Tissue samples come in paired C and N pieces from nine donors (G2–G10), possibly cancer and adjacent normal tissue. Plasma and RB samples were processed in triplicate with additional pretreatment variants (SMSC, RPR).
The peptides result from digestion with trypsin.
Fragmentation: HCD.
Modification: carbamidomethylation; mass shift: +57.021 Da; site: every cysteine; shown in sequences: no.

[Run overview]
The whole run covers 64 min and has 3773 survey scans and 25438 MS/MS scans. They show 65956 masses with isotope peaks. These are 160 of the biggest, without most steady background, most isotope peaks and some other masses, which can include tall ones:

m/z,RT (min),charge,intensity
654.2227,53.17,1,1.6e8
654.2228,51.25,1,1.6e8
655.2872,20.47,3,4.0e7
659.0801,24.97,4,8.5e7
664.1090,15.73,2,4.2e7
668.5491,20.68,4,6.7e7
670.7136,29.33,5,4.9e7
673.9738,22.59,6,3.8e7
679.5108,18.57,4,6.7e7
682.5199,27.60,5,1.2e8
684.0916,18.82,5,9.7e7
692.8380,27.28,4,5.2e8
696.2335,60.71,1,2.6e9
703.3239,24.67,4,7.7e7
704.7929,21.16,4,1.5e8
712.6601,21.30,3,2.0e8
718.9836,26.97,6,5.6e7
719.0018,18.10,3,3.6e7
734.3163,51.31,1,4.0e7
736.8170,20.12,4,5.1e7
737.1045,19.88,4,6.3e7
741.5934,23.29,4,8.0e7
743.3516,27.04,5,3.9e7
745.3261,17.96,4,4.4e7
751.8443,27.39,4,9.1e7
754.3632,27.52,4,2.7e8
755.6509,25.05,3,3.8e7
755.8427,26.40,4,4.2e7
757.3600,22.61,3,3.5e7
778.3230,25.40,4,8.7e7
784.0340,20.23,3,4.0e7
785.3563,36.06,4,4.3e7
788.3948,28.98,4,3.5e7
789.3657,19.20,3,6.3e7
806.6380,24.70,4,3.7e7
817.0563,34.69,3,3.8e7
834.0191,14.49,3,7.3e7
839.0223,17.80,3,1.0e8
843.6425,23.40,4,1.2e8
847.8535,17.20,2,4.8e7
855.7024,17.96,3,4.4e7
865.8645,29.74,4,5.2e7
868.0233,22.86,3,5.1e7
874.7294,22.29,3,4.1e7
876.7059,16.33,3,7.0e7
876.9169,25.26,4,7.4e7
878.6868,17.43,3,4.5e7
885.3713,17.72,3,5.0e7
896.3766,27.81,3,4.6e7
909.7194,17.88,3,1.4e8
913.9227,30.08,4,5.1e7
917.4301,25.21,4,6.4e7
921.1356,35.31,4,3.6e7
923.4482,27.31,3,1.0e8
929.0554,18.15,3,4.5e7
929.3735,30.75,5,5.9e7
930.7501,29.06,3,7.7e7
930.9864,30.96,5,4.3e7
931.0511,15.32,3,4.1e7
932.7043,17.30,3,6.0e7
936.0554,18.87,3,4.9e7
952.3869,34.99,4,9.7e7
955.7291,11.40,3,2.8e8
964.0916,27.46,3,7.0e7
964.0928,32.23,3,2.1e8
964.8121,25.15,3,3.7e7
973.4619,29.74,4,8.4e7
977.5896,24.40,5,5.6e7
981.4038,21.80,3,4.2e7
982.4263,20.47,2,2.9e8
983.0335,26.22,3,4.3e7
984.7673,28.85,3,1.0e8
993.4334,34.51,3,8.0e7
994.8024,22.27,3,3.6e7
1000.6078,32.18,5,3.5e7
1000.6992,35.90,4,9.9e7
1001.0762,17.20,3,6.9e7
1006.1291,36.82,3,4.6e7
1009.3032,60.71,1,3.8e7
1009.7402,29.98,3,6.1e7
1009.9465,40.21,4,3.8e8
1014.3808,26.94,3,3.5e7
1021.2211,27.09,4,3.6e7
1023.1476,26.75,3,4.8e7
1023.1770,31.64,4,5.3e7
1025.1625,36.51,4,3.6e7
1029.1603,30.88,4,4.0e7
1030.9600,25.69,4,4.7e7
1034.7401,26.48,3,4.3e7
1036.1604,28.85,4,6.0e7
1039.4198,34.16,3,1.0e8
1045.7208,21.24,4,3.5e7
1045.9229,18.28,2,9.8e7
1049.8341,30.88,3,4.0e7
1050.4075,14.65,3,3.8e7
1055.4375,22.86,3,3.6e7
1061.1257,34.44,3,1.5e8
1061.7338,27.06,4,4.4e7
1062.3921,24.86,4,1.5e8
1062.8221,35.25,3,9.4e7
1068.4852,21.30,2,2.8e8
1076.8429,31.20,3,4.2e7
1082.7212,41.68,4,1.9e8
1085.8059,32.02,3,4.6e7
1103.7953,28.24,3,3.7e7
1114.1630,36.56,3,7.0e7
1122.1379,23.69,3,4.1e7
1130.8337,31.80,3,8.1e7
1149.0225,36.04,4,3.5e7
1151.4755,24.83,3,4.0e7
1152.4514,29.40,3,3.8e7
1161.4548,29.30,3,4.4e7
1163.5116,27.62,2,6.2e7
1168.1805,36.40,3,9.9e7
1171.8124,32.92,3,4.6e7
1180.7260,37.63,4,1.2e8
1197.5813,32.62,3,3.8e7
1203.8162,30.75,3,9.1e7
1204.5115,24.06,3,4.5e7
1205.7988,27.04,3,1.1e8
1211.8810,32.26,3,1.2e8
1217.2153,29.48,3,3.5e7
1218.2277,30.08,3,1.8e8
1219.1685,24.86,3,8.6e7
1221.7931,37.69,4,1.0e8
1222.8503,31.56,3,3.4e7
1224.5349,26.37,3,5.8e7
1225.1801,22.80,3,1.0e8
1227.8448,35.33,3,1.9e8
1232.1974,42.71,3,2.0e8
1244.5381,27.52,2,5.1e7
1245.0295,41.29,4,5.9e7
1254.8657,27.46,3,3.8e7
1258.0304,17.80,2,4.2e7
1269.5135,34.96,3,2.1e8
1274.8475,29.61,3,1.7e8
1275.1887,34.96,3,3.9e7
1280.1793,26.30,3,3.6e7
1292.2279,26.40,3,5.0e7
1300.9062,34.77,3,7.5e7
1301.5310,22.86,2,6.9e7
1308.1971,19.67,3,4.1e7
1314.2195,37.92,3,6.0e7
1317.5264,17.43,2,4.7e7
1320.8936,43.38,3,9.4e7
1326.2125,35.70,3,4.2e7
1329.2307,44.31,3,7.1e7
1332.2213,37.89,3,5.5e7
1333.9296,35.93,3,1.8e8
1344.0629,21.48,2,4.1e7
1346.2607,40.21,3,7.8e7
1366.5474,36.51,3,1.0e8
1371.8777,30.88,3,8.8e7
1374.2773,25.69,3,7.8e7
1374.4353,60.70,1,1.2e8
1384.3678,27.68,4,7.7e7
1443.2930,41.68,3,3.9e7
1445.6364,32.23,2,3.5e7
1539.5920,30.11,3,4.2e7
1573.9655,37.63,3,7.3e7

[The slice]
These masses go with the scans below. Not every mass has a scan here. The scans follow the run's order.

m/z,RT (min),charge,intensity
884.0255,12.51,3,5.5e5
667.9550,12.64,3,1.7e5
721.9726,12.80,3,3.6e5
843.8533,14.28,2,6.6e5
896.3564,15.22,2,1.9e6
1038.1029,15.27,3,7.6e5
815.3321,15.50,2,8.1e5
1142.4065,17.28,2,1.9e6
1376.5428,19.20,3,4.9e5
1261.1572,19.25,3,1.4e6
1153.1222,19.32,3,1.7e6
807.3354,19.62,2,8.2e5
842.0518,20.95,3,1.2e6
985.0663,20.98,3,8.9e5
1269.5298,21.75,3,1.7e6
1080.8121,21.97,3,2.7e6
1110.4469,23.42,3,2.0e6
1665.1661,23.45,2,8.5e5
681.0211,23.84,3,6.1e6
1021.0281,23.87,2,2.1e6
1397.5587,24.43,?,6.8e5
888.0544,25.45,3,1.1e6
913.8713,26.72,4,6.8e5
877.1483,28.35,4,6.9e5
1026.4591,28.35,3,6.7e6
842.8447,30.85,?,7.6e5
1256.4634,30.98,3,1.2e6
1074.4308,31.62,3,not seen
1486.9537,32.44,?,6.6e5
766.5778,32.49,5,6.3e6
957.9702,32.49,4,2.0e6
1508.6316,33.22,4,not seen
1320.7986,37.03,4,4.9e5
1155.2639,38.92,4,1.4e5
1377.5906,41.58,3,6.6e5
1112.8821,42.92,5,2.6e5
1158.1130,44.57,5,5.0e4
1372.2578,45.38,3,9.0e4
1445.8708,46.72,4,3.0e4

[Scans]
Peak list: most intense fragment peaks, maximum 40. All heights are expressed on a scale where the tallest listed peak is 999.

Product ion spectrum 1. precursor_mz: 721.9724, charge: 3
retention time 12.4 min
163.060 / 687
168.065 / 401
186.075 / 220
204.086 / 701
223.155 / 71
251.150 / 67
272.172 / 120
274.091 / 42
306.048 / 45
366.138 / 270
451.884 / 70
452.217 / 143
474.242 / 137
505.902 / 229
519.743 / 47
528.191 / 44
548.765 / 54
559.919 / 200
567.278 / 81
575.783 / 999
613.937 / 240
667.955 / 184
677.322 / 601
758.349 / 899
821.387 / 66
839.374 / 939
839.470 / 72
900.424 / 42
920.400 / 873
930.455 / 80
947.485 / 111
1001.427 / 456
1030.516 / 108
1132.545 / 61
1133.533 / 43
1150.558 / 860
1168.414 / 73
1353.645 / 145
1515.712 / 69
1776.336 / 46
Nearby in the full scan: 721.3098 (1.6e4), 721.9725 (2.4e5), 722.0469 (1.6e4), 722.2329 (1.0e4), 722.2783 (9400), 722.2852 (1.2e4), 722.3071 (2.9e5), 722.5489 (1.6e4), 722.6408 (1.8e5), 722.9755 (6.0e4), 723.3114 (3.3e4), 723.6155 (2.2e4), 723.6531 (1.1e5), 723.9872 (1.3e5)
Putative peptide: HLN(HexNAc2Hex5)SSHPR
Estimated probability: 90%
Labelled peaks: 168.065 HexNAc-2H2O; 186.075 HexNAc-H2O; 204.086 HexNAc; 223.155 a2; 251.150 b2; 272.172 y2; 366.138 HexHexNAc; 451.884 Y2^3+; 452.217 b4; 474.242 Y0^2+; 505.902 Y3^3+; 528.191 Hex2HexNAc; 559.919 Y4^3+; 575.783 Y1^2+; 613.937 Y5^3+; 677.322 Y2^2+; 758.349 Y3^2+; 839.374 Y4^2+; 920.400 Y5^2+; 947.485 Y0; 1150.558 Y1; 1353.645 Y2; 1515.712 Y3

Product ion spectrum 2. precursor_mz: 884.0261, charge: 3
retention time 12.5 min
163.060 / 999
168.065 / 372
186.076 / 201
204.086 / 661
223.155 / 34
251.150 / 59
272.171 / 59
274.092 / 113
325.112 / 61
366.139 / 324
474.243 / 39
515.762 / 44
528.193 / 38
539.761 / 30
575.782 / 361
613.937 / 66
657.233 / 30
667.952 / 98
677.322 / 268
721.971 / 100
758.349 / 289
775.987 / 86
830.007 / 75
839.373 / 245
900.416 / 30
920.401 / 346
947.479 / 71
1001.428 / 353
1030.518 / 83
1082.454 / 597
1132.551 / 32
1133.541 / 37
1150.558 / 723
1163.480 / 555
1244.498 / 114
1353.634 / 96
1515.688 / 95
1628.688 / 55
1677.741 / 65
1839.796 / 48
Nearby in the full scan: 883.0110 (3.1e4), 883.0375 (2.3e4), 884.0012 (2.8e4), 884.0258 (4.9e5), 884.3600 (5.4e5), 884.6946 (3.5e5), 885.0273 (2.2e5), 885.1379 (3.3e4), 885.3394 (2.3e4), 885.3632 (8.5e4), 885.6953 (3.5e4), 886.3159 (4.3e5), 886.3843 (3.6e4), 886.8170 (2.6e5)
Putative peptide: HLNSSHPR with an N-glycan of about 1703 Da, composition not settled
Estimated probability: 90%
Labelled peaks: 168.065 HexNAc-2H2O; 186.076 HexNAc-H2O; 204.086 HexNAc; 223.155 a2; 251.150 b2; 272.171 y2; 366.139 HexHexNAc; 474.243 Y0^2+; 528.193 Hex2HexNAc; 575.782 Y1^2+; 613.937 Y5^3+; 677.322 Y2^2+; 758.349 Y3^2+; 839.373 Y4^2+; 920.401 Y5^2+; 947.479 Y0; 1150.558 Y1; 1353.634 Y2; 1515.688 Y3; 1677.741 Y4; 1839.796 Y5

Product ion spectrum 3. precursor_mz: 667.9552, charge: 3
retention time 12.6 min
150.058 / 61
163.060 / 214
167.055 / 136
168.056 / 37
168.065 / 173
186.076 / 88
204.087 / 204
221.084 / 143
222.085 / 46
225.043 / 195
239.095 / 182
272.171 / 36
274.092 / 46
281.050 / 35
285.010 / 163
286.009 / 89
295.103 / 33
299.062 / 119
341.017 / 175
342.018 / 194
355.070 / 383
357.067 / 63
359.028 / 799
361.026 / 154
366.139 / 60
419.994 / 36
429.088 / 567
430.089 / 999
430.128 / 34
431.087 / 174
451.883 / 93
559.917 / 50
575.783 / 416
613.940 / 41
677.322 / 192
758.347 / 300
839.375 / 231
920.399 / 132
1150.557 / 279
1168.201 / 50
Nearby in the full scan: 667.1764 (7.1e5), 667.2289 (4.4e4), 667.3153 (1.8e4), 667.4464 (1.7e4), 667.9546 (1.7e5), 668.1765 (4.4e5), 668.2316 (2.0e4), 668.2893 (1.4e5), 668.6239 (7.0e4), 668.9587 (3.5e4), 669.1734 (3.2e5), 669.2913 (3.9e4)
Putative peptide: none found

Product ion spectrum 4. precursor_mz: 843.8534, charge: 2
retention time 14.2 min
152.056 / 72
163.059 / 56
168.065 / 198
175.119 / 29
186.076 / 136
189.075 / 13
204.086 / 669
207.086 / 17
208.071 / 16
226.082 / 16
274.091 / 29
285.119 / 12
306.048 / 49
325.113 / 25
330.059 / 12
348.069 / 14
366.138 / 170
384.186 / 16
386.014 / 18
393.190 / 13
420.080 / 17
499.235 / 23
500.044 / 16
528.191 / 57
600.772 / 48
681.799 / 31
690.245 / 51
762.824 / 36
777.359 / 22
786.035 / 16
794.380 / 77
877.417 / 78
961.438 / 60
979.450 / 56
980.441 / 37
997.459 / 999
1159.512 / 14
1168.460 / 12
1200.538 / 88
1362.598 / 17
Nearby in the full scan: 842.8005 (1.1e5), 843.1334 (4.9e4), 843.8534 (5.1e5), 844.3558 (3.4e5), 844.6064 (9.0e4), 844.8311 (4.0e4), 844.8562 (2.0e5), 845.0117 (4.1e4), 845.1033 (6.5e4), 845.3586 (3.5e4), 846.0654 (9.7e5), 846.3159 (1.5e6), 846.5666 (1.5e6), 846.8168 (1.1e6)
Putative peptide: N(HexNAc2Hex3)STVMSR
Estimated probability: 90%
Labelled peaks: 168.065 HexNAc-2H2O; 175.119 y1; 186.076 HexNAc-H2O; 204.086 HexNAc; 285.119 b3-H2O; 366.138 HexHexNAc; 384.186 b4-H2O; 393.190 y3; 499.235 Y1^2+; 528.191 Hex2HexNAc; 600.772 Y2^2+; 681.799 Y3^2+; 762.824 Y4^2+; 794.380 Y0; 997.459 Y1; 1200.538 Y2; 1362.598 Y3

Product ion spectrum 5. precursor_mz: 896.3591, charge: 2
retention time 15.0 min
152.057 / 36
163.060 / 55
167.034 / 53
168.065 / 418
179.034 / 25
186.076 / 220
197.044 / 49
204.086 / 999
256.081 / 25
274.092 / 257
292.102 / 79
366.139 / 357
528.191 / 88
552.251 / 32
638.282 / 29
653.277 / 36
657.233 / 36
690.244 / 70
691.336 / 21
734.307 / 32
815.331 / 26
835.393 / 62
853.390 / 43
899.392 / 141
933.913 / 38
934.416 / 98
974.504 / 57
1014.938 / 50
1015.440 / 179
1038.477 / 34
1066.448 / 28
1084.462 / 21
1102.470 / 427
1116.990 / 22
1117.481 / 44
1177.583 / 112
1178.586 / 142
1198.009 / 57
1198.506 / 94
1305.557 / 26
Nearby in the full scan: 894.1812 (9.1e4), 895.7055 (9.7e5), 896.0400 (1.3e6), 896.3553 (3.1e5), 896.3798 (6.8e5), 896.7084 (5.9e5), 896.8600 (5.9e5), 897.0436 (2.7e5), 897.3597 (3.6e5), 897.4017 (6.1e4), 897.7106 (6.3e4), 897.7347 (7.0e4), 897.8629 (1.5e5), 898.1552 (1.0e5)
Putative peptide: none found

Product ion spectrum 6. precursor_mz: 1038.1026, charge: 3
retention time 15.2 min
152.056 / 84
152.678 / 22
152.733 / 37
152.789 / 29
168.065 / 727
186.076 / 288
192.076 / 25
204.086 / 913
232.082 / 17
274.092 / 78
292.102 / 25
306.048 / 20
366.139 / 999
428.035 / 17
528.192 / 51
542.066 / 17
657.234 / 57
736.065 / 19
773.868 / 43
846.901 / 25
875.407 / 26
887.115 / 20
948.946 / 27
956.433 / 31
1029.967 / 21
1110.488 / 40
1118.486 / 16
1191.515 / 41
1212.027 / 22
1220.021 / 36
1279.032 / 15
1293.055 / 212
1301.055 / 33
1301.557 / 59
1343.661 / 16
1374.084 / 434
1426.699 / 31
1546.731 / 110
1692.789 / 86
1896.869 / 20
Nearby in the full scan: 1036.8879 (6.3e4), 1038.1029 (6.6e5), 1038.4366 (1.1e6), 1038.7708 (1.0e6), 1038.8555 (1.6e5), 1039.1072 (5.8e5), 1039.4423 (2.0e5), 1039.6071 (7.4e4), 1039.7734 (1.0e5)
Putative peptide: none found

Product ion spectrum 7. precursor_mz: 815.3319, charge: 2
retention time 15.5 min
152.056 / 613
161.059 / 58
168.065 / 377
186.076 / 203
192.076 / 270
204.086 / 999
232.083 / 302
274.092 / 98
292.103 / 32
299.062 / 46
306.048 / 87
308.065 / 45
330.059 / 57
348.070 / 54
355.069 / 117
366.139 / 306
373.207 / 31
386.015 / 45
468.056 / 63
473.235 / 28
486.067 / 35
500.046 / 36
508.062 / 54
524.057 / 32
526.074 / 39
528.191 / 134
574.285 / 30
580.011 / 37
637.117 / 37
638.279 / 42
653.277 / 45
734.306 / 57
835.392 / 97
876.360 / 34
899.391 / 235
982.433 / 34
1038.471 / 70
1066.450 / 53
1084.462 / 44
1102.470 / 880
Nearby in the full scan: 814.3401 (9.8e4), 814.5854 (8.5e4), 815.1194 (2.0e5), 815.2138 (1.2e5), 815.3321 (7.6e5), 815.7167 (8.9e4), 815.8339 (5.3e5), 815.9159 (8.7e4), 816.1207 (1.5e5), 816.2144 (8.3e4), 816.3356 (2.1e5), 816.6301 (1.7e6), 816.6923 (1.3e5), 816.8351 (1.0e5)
Putative peptide: unidentified

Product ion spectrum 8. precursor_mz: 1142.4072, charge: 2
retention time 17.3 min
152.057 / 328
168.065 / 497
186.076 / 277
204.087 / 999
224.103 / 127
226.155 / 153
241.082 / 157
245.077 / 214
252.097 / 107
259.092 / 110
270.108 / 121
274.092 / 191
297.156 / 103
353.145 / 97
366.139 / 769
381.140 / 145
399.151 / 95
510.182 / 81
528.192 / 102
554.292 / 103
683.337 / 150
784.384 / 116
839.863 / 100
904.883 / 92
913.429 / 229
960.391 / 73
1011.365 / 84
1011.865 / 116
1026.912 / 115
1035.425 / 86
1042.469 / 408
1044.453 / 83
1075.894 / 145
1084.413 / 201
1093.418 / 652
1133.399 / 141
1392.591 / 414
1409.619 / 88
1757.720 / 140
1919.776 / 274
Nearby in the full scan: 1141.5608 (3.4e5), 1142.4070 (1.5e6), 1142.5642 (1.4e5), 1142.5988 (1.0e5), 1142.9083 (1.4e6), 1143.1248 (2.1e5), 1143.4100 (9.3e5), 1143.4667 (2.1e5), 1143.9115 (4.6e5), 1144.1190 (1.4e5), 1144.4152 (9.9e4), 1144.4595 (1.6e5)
Putative peptide: KPAQEETEETS(ph)SQES(ph)AEED
Estimated probability: 30%
Close rivals: KPAQEETEETSS(ph)QES(ph)AEED [25%]; KPAQEETEET(ph)SSQES(ph)AEED [15%]; KPAQEETEETS(ph)S(ph)QESAEED [10%]; another sequence or form [20%]
These differ only in where the modification sits.
Labelled peaks for the first candidate: 226.155 b2; 245.077 y2-H2O; 297.156 int(PAQ); 554.292 b5; 683.337 b6; 784.384 b7; 913.429 b8; 1011.365 b17^2+; 1011.865 b17^2+ M+1; 1042.469 b9; 1075.894 b18^2+; 1093.418 precursor-H3PO4^2+; 1133.399 precursor-H2O^2+

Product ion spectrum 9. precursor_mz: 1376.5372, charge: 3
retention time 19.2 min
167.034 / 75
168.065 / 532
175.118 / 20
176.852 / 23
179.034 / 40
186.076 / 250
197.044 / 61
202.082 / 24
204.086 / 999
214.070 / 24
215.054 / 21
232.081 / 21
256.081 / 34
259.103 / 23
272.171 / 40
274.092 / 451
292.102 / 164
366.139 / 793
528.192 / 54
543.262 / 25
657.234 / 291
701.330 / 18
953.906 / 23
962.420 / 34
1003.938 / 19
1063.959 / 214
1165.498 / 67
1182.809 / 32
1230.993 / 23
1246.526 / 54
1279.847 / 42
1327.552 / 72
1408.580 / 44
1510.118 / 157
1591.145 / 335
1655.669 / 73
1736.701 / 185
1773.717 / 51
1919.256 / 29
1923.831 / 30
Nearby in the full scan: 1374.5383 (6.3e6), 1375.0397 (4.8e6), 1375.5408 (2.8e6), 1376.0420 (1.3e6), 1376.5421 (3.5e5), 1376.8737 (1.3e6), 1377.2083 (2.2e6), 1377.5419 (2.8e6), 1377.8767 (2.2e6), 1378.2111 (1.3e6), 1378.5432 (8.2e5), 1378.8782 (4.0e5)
Putative peptide: none found

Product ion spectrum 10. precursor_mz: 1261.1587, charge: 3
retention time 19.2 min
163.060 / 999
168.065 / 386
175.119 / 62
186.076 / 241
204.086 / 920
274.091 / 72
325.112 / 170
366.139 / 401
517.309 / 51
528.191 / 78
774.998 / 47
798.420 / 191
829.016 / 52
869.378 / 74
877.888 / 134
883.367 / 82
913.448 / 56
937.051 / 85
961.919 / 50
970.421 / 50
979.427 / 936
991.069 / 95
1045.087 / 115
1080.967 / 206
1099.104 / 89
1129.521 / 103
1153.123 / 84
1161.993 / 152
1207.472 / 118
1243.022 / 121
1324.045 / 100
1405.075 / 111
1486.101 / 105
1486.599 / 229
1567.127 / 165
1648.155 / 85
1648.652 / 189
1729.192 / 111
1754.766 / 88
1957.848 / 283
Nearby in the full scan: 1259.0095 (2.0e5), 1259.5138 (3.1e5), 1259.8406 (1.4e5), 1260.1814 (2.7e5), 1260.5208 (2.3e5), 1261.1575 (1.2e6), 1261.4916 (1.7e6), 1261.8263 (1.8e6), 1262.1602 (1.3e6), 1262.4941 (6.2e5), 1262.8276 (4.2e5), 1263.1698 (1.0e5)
Putative peptide: GYYNQSEDGSHTLQR with an N-glycan of about 2027 Da, composition not settled
Estimated probability: 90%
Labelled peaks: 168.065 HexNAc-2H2O; 175.119 y1; 186.076 HexNAc-H2O; 204.086 HexNAc; 366.139 HexHexNAc; 517.309 y4; 528.191 Hex2HexNAc; 774.998 Y3^3+; 798.420 y7; 829.016 Y4^3+; 877.888 Y0^2+; 913.448 y8; 979.427 Y1^2+; 1080.967 Y2^2+; 1129.521 y10; 1161.993 Y3^2+; 1243.022 Y4^2+; 1324.045 Y5^2+; 1754.766 Y0; 1957.848 Y1

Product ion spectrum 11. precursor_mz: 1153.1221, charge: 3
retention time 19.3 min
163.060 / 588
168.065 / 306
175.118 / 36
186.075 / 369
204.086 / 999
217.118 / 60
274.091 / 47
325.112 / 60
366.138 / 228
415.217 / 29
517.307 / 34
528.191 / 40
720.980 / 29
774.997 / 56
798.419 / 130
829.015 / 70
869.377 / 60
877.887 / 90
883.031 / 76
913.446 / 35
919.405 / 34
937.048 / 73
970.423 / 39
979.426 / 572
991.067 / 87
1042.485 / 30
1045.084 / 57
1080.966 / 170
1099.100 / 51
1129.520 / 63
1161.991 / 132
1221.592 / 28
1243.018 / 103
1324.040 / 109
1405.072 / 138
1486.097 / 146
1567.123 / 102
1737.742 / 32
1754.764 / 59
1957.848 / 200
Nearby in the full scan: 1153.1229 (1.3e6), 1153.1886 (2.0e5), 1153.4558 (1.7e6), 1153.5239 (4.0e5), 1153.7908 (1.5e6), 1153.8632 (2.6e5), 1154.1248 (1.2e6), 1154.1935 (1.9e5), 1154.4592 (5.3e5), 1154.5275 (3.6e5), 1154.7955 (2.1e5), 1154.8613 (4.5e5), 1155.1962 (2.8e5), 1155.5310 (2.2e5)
Putative peptide: GYYNQSEDGSHTLQR with an N-glycan of about 1703 Da, composition not settled
Estimated probability: 90%
Labelled peaks: 168.065 HexNAc-2H2O; 175.118 y1; 186.075 HexNAc-H2O; 204.086 HexNAc; 366.138 HexHexNAc; 517.307 y4; 528.191 Hex2HexNAc; 720.980 Y2^3+; 774.997 Y3^3+; 798.419 y7; 829.015 Y4^3+; 877.887 Y0^2+; 883.031 Y5^3+; 913.446 y8; 979.426 Y1^2+; 1042.485 y9; 1080.966 Y2^2+; 1129.520 y10; 1161.991 Y3^2+; 1243.018 Y4^2+; 1324.040 Y5^2+; 1754.764 Y0; 1957.848 Y1

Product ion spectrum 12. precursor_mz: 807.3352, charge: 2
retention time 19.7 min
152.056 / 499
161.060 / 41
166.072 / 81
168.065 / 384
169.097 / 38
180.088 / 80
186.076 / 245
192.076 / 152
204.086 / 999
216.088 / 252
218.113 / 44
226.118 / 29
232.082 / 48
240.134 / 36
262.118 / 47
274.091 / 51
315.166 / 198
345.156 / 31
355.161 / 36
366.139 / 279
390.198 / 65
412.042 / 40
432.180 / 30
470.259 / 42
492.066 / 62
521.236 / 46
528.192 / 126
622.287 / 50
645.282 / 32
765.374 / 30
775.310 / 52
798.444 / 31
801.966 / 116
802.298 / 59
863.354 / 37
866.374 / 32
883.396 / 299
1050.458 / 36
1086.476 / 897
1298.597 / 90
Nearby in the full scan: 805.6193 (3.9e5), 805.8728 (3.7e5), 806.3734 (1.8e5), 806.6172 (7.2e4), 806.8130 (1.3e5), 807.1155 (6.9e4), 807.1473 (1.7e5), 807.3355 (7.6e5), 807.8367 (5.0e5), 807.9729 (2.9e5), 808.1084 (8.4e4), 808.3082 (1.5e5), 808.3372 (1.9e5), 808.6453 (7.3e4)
Putative peptide: NFTMNEK plus an N-glycan near 730 Da; its composition is open
Estimated probability: 90%
Labelled peaks: 168.065 HexNAc-2H2O; 186.076 HexNAc-H2O; 204.086 HexNAc; 262.118 b2; 345.156 b3-H2O; 366.139 HexHexNAc; 390.198 y3; 521.236 y4; 528.192 Hex2HexNAc; 622.287 y5; 645.282 Y2^2+; 883.396 Y0; 1086.476 Y1

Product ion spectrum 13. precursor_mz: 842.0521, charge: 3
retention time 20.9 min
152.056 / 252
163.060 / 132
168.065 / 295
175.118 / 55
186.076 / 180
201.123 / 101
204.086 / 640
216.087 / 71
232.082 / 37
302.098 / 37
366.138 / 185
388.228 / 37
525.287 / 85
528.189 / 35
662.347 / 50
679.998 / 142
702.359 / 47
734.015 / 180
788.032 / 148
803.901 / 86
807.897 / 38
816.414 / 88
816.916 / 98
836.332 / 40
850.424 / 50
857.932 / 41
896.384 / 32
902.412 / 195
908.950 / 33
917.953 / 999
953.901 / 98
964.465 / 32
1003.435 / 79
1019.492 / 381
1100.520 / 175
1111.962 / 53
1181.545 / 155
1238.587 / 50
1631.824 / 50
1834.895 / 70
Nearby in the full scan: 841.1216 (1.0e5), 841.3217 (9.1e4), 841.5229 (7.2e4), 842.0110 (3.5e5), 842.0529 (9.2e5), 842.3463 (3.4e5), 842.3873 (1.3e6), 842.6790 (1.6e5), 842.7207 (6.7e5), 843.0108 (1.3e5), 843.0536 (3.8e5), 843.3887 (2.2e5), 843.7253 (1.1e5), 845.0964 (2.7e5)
Putative peptide: DLGPTLAN(HexNAc2Hex3)STHHNVR
Estimated probability: 90%
Labelled peaks: 168.065 HexNAc-2H2O; 175.118 y1; 186.076 HexNAc-H2O; 201.123 a2; 204.086 HexNAc; 366.138 HexHexNAc; 388.228 y3; 525.287 y4; 528.189 Hex2HexNAc; 662.347 y5; 679.998 Y2^3+; 702.359 y13^2+; 734.015 Y3^3+; 788.032 Y4^3+; 816.414 Y0^2+; 816.916 Y0^2+ M+1; 850.424 y7; 917.953 Y1^2+; 964.465 y8; 1019.492 Y2^2+; 1100.520 Y3^2+; 1181.545 Y4^2+; 1631.824 Y0; 1834.895 Y1

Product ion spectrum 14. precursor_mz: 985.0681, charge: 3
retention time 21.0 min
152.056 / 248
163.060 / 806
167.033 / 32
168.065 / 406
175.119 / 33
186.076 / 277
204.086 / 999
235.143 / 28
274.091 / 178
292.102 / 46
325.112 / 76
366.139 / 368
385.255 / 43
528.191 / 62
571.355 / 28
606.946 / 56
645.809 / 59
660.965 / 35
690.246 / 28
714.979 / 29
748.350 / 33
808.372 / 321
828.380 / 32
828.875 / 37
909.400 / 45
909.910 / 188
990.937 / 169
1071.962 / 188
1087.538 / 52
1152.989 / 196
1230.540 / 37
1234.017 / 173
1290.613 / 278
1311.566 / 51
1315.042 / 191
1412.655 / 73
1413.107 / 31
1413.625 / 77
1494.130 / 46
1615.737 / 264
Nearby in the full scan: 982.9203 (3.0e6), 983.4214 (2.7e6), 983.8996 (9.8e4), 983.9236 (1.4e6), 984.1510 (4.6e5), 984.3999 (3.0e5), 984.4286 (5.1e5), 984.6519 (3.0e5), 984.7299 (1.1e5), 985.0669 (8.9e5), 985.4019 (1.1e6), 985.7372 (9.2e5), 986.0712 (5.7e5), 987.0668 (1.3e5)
Putative peptide: DNATDSVPLR with an N-glycan of about 1865 Da, composition not settled, taking the precursor as the M+1 isotope peak
Estimated probability: 90%
Labelled peaks: 168.065 HexNAc-2H2O; 175.119 y1; 186.076 HexNAc-H2O; 204.086 HexNAc; 366.139 HexHexNAc; 385.255 y3; 528.191 Hex2HexNAc; 571.355 y5; 645.809 Y1^2+; 828.380 Y3^2+; 828.875 Y3^2+ M+1; 909.400 Y4^2+; 1087.538 Y0; 1290.613 Y1

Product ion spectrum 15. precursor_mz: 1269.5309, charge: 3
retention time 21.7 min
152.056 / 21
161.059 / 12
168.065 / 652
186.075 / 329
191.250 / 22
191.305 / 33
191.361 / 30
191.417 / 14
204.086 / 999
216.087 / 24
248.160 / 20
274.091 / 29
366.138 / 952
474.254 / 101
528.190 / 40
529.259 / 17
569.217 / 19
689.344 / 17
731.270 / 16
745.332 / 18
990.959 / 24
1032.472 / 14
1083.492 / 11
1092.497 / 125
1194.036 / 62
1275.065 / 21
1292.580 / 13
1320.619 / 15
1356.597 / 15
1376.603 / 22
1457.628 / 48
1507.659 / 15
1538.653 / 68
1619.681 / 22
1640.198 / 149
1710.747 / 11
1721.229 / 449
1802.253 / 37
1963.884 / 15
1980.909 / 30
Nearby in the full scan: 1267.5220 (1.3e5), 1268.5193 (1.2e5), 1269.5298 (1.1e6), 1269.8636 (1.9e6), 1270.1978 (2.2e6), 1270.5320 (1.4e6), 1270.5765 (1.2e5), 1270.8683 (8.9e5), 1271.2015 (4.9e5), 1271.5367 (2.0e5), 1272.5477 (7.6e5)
Putative peptide: GKDLDTDFTNN(HexNAc5Hex5)ASQPETK
Estimated probability: 90%
Labelled peaks: 168.065 HexNAc-2H2O; 186.075 HexNAc-H2O; 204.086 HexNAc; 248.160 y2; 366.138 HexHexNAc; 474.254 y4; 528.190 Hex2HexNAc; 529.259 b5; 689.344 y6; 745.332 b7; 990.959 Y0^2+; 1092.497 Y1^2+; 1194.036 Y2^2+; 1275.065 Y3^2+; 1292.580 b12; 1507.659 b14; 1980.909 Y0

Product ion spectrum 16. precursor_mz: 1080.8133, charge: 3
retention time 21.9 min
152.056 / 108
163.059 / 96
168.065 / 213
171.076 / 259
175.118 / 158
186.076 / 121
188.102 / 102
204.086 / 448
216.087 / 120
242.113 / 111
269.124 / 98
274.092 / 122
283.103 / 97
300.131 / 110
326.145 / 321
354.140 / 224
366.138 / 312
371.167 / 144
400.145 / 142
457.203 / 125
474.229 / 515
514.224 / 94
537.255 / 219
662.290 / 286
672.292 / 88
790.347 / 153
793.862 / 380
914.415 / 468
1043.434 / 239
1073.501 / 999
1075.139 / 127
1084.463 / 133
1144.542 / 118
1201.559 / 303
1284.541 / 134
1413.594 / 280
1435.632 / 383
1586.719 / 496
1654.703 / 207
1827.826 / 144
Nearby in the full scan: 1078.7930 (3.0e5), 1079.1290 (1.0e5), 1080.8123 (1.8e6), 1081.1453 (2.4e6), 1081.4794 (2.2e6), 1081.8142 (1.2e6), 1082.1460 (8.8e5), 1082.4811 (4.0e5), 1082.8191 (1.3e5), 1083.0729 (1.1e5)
Putative peptide: GANGAPGNDGAKGDAGAPGAPGS(ph)QGAPGLQGMP(ox)GER
Estimated probability: 60%
Close rivals: another sequence or form [40%]
Labelled peaks: 175.118 y1; 269.124 int(PGN); 283.103 b4-NH3; 300.131 b4; 354.140 b5-NH3; 371.167 b5; 457.203 y4-NH3; 474.229 y4; 662.290 y6; 790.347 y7; 1075.139 precursor-NH3^3+; 1435.632 y31^2+

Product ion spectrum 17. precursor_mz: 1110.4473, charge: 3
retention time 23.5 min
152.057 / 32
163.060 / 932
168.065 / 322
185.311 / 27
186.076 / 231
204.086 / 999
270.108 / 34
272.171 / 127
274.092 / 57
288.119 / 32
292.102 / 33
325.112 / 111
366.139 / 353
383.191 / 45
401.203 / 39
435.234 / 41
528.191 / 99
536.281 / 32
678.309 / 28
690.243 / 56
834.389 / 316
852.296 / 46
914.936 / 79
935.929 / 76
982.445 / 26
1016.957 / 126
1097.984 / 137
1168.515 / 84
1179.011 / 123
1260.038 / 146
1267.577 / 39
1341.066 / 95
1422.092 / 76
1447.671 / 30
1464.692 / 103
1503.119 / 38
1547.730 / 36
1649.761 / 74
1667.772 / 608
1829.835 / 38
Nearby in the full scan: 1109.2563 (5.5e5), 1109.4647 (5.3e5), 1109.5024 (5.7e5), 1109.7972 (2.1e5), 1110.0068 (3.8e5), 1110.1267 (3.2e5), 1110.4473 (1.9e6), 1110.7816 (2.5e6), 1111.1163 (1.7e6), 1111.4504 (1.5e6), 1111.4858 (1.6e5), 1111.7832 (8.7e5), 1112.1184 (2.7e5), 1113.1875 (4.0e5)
Putative peptide: EASIVGENETYPR, glycosylated (about 1865 Da of glycan, composition uncertain)
Estimated probability: 90%
Labelled peaks: 168.065 HexNAc-2H2O; 186.076 HexNAc-H2O; 204.086 HexNAc; 270.108 b3-H2O; 272.171 y2; 288.119 b3; 366.139 HexHexNAc; 383.191 b4-H2O; 401.203 b4; 435.234 y3; 528.191 Hex2HexNAc; 536.281 y4; 678.309 Y3^3+; 834.389 Y1^2+; 935.929 Y2^2+; 1016.957 Y3^2+; 1097.984 Y4^2+; 1179.011 Y5^2+; 1464.692 Y0; 1667.772 Y1

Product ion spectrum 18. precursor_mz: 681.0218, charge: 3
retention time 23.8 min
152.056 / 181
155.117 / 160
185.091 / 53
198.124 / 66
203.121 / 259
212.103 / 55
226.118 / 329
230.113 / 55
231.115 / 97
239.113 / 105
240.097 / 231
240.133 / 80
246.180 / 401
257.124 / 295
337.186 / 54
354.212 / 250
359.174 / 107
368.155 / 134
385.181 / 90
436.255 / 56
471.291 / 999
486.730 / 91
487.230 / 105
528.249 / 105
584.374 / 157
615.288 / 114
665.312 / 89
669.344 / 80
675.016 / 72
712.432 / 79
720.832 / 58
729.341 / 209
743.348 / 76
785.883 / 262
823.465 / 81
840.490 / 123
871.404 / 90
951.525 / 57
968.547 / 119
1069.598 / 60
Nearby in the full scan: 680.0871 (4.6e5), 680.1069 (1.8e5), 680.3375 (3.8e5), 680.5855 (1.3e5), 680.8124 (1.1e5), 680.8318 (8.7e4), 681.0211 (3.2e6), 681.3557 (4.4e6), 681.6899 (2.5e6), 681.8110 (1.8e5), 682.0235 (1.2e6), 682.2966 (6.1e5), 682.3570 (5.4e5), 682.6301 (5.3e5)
Putative peptide: VMQQQQQTTQQQLPQKV
Estimated probability: 99%
Labelled peaks: 198.124 int(PQ-CO); 203.121 a2; 212.103 int(QT-H2O); 226.118 int(PQ); 230.113 int(QT); 231.115 b2; 246.180 y2; 257.124 int(QQ); 354.212 int(PQK); 359.174 b3; 385.181 int(QQQ); 471.291 y4; 487.230 b4; 584.374 y5; 615.288 b5; 675.016 precursor-H2O^3+; 712.432 y6; 743.348 b6; 823.465 y7-NH3; 840.490 y7; 871.404 b7; 951.525 y8-NH3; 968.547 y8; 1069.598 y9

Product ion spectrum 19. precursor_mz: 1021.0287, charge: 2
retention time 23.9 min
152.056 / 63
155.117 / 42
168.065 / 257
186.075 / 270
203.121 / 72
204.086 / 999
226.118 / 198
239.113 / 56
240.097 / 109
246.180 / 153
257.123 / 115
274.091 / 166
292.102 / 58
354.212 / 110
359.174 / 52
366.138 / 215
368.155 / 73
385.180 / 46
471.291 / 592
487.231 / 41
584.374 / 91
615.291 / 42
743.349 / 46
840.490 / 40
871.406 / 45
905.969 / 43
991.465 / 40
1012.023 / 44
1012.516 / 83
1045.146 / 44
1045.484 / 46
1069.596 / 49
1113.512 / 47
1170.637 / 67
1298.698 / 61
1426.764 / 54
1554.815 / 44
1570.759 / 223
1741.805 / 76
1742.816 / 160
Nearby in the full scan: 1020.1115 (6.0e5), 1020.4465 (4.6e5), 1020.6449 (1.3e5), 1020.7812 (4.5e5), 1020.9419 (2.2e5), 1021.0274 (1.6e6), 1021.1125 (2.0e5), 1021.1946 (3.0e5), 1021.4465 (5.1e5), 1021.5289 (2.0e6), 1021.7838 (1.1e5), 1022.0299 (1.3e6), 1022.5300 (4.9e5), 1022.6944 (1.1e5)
Same neutral mass as scan 18, in a different charge state and at about the same time. The peaks in common include scan 18's b5, b6, b7, y2, y4, y5, y7 and y9.
Putative peptide: VMQQQQQTTQQQLPQKV
Estimated probability: 99%
Labelled peaks: 203.121 a2; 246.180 y2; 354.212 int(PQK); 359.174 b3; 385.180 int(QQQ); 471.291 y4; 487.231 b4; 584.374 y5; 615.291 b5; 743.349 b6; 840.490 y7; 871.406 b7; 905.969 y15^2+; 1012.023 precursor-H2O^2+; 1012.516 precursor-NH3^2+; 1069.596 y9; 1170.637 y10; 1298.698 y11; 1426.764 y12; 1554.815 y13; 1570.759 b13

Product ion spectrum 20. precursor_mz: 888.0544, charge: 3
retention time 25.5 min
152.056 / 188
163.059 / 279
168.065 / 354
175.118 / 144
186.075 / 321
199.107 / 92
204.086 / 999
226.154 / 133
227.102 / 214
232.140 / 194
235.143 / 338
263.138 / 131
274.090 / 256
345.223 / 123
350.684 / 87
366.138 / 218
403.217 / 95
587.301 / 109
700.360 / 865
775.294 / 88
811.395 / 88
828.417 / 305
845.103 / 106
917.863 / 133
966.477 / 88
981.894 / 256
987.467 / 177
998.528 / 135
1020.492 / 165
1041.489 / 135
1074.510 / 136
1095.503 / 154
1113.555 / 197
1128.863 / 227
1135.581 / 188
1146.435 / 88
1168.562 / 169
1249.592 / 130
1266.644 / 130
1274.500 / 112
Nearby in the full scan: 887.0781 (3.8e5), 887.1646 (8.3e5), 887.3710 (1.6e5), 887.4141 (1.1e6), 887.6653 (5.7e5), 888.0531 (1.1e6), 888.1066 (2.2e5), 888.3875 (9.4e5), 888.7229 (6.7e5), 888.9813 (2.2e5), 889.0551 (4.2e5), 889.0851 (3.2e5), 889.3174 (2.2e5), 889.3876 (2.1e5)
Putative peptide: DNQHQGSYSEGAQM(ox)N(deam)GIQPEEIGR
Estimated probability: 90%
Labelled peaks: 175.118 y1; 232.140 y2; 345.223 y3; 350.684 y6^2+; 700.360 y6; 775.294 b14^2+; 811.395 y7-NH3; 828.417 y7; 917.863 b17^2+; 981.894 b18^2+; 998.528 y9; 1113.555 y10; 1146.435 b10; 1274.500 b12

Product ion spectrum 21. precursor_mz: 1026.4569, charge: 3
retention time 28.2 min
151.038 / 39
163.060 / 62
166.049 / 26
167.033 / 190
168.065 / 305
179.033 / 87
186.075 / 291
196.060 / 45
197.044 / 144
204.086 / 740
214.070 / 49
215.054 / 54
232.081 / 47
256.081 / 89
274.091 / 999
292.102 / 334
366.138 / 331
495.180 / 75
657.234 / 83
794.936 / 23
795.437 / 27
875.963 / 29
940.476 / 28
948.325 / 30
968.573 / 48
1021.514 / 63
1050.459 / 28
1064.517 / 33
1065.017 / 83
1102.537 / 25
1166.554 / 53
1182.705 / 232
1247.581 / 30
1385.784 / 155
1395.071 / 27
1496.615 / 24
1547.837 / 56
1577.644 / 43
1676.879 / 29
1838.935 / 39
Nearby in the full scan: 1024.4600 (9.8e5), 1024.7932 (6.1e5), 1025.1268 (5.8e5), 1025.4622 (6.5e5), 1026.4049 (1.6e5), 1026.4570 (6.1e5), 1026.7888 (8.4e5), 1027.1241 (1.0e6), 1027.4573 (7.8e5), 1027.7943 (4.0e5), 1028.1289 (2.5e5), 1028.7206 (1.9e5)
Putative peptide: no confident match

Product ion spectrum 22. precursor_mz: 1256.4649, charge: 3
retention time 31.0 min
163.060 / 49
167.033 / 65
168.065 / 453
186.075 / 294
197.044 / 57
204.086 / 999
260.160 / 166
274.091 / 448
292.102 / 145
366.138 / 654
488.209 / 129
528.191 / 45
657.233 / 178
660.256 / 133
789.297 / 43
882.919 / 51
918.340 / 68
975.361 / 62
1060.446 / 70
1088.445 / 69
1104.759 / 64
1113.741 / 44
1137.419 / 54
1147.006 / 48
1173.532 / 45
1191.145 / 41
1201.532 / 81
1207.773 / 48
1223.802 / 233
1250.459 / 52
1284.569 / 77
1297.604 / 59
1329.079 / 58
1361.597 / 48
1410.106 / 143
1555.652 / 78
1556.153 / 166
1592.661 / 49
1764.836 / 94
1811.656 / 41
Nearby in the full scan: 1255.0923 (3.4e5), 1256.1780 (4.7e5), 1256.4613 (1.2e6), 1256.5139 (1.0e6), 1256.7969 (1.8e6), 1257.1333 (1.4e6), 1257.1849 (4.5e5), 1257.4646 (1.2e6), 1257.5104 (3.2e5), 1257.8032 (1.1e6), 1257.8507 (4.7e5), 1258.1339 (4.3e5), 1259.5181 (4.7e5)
Putative peptide: TRDDGDEEGLLT(ph)HS(ph)EEELEHS(ph)QDTDADDGALQ
Estimated probability: 35%
Close rivals: TRDDGDEEGLLTHS(ph)EEELEHS(ph)QDT(ph)DADDGALQ [20%]; TRDDGDEEGLLT(ph)HS(ph)EEELEHSQDT(ph)DADDGALQ [15%]; TRDDGDEEGLLT(ph)HSEEELEHS(ph)QDT(ph)DADDGALQ [15%]; another sequence or form [15%]
These differ only in where the modification sits.
Labelled peaks for the first candidate: 260.160 y2; 488.209 b4; 660.256 b6; 789.297 b7; 918.340 b8; 975.361 b9; 1060.446 a10; 1088.445 b10; 1173.532 a11; 1201.532 b11; 1223.802 precursor-H3PO4^3+; 1250.459 precursor-H2O^3+; 1284.569 b12-H3PO4

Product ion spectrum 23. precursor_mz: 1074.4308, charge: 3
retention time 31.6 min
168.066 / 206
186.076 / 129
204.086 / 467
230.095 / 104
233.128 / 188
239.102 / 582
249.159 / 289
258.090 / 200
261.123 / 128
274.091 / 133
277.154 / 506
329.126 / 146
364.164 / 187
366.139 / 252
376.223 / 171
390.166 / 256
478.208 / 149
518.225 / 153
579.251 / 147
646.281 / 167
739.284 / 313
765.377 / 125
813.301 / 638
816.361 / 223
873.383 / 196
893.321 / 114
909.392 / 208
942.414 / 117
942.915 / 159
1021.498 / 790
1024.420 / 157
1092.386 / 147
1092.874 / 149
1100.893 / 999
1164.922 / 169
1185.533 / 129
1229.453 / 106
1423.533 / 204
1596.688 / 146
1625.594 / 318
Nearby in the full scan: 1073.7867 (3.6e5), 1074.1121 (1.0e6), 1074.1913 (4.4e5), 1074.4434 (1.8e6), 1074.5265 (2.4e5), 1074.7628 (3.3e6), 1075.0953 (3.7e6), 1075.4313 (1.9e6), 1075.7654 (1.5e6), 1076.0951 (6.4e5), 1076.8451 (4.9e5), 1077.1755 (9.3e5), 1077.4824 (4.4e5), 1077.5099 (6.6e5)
Putative peptide: LYVPYEQGAPCASCPDNCDDGLCTNGCK
Estimated probability: 90%
Labelled peaks: 230.095 int(PC-CO); 233.128 int(PY-CO); 249.159 a2; 258.090 int(PC); 261.123 int(PY); 277.154 b2; 329.126 int(APC); 364.164 y3; 376.223 b3; 390.166 int(PYE); 478.208 y4; 518.225 int(PYEQ); 579.251 y5; 646.281 int(PYEQGA); 739.284 y6; 765.377 b6; 813.301 y14^2+; 893.321 y15^2+; 909.392 y8; 1021.498 b9; 1024.420 y9; 1092.386 y19-NH3^2+; 1100.893 y19^2+; 1164.922 y21^2+; 1423.533 y25^2+; 1596.688 b14; 1625.594 y14

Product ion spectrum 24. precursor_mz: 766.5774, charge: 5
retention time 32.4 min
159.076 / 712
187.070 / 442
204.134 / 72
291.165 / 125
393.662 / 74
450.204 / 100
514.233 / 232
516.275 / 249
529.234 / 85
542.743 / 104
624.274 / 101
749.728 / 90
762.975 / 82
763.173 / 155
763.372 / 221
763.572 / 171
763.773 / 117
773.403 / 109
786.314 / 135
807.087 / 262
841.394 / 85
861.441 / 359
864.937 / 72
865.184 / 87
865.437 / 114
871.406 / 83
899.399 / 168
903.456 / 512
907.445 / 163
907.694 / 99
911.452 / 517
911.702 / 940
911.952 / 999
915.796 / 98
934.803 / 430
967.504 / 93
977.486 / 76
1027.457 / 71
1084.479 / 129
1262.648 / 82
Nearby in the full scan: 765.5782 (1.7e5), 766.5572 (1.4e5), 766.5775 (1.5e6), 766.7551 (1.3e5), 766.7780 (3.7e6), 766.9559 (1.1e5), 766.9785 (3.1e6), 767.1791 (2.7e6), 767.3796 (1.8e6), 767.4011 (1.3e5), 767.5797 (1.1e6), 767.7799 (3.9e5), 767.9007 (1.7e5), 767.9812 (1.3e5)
Putative peptide: DAGERPCLQGYYTAAELKPVLDRPPQDSNAPGASGK
Estimated probability: 90%
Labelled peaks: 159.076 a2; 187.070 b2; 204.134 y2; 291.165 y3; 393.662 b7^2+; 450.204 b8^2+; 514.233 b9^2+; 516.275 y6; 529.234 b5; 542.743 b10^2+; 624.274 b11^2+; 749.728 y22^3+; 762.975 precursor-H2O^5+; 763.173 precursor-NH3^5+; 763.372 precursor-NH3^5+ M+1; 763.572 precursor-NH3^5+ M+2; 763.773 precursor-NH3^5+ M+3; 773.403 y23^3+; 786.314 b7; 807.087 y24^3+; 861.441 y25^3+; 871.406 a8; 899.399 b8; 903.456 y18^2+; 915.796 y26^3+; 934.803 y27^3+; 967.504 y19^2+; 977.486 y28^3+; 1027.457 b9; 1084.479 b10

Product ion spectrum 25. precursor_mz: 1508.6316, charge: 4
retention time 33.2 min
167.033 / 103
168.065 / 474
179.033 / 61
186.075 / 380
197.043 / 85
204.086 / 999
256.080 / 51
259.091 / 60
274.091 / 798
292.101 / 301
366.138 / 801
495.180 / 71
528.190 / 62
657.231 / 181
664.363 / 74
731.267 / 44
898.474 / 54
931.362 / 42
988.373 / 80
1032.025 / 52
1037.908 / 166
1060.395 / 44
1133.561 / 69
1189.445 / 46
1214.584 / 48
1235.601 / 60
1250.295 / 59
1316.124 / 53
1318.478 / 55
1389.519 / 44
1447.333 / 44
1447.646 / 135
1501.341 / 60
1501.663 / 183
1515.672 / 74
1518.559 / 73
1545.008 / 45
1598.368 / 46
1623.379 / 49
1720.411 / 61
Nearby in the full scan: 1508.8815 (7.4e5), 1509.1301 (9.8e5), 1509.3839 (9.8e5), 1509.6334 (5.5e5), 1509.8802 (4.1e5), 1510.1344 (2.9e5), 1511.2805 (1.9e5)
Putative peptide: none found

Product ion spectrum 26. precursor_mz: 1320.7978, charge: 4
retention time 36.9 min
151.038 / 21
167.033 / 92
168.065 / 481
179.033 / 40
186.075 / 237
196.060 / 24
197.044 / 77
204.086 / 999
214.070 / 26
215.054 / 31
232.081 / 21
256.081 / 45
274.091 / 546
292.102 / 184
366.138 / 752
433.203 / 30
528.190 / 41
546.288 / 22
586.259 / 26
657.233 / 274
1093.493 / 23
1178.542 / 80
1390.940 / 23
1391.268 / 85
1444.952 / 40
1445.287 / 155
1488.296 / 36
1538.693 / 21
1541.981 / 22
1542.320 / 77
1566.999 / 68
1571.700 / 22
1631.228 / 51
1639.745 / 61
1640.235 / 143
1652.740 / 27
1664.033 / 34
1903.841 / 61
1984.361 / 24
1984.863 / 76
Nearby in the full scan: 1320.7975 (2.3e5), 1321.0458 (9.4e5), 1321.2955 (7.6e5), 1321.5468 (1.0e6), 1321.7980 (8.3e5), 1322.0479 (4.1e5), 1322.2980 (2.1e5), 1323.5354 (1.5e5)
Putative peptide: unassigned

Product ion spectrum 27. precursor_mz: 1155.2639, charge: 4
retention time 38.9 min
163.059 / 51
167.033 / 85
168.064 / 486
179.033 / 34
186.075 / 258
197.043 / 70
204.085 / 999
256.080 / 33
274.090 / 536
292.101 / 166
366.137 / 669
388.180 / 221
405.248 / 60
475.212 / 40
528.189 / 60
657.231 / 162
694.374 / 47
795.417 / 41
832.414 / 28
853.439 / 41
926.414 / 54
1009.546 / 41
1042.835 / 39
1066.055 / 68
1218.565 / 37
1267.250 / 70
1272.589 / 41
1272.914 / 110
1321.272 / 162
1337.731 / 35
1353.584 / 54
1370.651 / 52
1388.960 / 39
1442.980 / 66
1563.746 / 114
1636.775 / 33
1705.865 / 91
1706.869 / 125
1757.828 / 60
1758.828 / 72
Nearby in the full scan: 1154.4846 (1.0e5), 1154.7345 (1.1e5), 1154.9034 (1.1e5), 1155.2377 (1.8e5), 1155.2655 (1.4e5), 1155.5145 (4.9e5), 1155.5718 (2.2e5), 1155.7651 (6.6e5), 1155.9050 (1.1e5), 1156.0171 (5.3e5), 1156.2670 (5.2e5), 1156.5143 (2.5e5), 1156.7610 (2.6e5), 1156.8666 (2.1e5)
Putative peptide: no peptide assigned

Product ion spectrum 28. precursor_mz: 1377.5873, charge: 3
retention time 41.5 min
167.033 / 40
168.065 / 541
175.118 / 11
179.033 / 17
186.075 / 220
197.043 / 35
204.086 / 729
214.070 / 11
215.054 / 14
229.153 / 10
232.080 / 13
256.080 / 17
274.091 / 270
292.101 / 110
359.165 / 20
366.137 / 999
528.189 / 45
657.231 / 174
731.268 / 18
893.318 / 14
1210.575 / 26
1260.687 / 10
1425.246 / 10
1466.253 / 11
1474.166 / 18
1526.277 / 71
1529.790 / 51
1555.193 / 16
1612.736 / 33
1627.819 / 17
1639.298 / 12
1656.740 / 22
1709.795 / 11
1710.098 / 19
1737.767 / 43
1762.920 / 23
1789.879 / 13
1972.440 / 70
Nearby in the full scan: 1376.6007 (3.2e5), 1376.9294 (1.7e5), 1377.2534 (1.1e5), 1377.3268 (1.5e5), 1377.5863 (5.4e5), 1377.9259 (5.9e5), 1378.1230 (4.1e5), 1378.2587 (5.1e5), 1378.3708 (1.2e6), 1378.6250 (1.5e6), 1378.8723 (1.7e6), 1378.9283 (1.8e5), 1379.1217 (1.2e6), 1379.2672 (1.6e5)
Putative peptide: no reliable match

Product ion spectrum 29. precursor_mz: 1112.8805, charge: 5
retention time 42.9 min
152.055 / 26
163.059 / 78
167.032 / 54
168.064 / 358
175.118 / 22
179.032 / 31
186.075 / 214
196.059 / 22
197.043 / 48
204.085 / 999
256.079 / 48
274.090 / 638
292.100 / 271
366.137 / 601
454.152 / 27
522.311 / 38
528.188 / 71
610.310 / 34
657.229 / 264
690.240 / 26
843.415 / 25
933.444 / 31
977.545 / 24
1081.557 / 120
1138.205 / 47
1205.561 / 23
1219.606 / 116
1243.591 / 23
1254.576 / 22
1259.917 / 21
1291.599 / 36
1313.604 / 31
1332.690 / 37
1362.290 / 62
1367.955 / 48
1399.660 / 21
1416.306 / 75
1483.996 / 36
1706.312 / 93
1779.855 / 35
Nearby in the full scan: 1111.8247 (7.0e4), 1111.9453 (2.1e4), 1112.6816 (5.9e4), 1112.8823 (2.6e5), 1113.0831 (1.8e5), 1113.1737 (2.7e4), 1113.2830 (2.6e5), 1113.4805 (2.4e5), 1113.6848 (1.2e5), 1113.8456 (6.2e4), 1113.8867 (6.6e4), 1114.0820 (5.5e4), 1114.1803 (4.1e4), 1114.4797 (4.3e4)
Putative peptide: unknown

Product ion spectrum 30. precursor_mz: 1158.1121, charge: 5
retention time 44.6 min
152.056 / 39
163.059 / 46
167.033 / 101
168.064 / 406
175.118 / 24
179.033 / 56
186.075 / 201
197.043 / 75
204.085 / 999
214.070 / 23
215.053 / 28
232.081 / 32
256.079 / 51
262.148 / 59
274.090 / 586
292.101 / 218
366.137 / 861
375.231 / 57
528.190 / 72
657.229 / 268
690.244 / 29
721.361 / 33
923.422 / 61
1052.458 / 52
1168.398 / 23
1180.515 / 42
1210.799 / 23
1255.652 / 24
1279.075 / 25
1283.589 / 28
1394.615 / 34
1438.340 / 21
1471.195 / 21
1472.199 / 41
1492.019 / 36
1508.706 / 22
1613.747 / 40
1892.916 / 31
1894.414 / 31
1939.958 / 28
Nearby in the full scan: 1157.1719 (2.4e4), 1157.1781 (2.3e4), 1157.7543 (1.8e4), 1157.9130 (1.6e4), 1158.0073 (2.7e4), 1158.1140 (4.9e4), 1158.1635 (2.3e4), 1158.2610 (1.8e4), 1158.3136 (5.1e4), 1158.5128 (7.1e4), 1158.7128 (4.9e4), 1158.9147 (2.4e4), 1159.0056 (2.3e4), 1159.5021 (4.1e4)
Putative peptide: no reliable match

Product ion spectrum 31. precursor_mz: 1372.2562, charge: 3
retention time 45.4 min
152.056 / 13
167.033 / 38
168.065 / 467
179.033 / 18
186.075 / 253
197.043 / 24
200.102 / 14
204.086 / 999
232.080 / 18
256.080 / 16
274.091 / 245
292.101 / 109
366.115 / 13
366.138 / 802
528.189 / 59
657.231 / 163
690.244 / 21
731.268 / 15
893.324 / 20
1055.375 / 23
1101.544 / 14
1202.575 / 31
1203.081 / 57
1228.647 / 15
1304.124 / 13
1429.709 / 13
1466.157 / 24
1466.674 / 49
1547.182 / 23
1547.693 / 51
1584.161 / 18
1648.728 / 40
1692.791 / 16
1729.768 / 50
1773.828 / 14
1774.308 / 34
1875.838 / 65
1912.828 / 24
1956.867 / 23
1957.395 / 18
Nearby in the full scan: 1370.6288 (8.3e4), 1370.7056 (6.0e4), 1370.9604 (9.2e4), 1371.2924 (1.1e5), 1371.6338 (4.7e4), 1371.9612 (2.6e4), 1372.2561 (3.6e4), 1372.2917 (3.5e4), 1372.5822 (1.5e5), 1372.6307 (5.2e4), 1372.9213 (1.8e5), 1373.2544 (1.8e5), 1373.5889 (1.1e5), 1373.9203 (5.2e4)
Putative peptide: unknown

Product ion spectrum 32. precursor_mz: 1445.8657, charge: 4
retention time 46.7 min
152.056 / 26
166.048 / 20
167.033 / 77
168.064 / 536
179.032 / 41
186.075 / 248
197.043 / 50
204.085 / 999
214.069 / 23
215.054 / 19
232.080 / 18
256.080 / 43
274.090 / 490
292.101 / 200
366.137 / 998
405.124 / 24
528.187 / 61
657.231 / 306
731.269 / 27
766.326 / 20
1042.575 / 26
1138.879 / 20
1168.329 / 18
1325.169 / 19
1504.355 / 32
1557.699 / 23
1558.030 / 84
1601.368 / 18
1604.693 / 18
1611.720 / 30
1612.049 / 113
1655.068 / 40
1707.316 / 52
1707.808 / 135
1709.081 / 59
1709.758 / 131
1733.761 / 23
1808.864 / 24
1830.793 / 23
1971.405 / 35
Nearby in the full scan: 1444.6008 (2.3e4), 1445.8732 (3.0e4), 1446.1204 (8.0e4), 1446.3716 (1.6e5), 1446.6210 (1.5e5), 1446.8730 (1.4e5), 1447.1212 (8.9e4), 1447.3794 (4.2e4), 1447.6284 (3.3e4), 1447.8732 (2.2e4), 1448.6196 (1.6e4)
Putative peptide: no reliable match

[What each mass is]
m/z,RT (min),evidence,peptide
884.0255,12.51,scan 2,"HLNSSHPR with an N-glycan of about 1703 Da, composition not settled"
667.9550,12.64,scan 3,no label
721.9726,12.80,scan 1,HLN(HexNAc2Hex5)SSHPR
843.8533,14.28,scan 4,N(HexNAc2Hex3)STVMSR
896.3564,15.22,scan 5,no label
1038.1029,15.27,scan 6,no label
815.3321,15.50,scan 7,no label
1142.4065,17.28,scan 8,KPAQEETEETS(ph)SQES(ph)AEED (only a guess)
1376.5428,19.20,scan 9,no label
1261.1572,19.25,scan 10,"GYYNQSEDGSHTLQR with an N-glycan of about 2027 Da, composition not settled"
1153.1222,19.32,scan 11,GYYNQSEDGSHTLQR carrying about 1703 Da of N-glycan of unsettled composition
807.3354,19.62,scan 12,"NFTMNEK, glycosylated (about 730 Da of glycan, composition uncertain)"
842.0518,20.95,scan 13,DLGPTLAN(HexNAc2Hex3)STHHNVR
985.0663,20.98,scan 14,"DNATDSVPLR, glycosylated (about 1865 Da of glycan, composition uncertain), taking the precursor as the M+1 isotope peak"
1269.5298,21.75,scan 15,GKDLDTDFTNN(HexNAc5Hex5)ASQPETK
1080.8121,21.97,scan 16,GANGAPGNDGAKGDAGAPGAPGS(ph)QGAPGLQGMP(ox)GER (uncertain)
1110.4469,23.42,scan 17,EASIVGENETYPR plus an N-glycan near 1865 Da; its composition is open
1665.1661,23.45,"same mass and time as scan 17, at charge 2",EASIVGENETYPR plus an N-glycan near 1865 Da; its composition is open
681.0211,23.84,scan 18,VMQQQQQTTQQQLPQKV
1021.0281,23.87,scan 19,VMQQQQQTTQQQLPQKV
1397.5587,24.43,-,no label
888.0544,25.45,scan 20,DNQHQGSYSEGAQM(ox)N(deam)GIQPEEIGR
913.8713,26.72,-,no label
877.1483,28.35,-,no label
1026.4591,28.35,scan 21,no label
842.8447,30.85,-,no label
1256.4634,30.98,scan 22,TRDDGDEEGLLT(ph)HS(ph)EEELEHS(ph)QDTDADDGALQ (site uncertain)
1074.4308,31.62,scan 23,LYVPYEQGAPCASCPDNCDDGLCTNGCK
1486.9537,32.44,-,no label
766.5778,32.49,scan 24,DAGERPCLQGYYTAAELKPVLDRPPQDSNAPGASGK
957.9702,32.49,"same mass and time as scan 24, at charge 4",DAGERPCLQGYYTAAELKPVLDRPPQDSNAPGASGK
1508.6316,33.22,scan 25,no label
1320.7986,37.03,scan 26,no label
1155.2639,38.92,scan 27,no label
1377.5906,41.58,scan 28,no label
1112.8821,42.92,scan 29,no label
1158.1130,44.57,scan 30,no label
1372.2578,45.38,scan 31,no label
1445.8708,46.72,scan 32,no label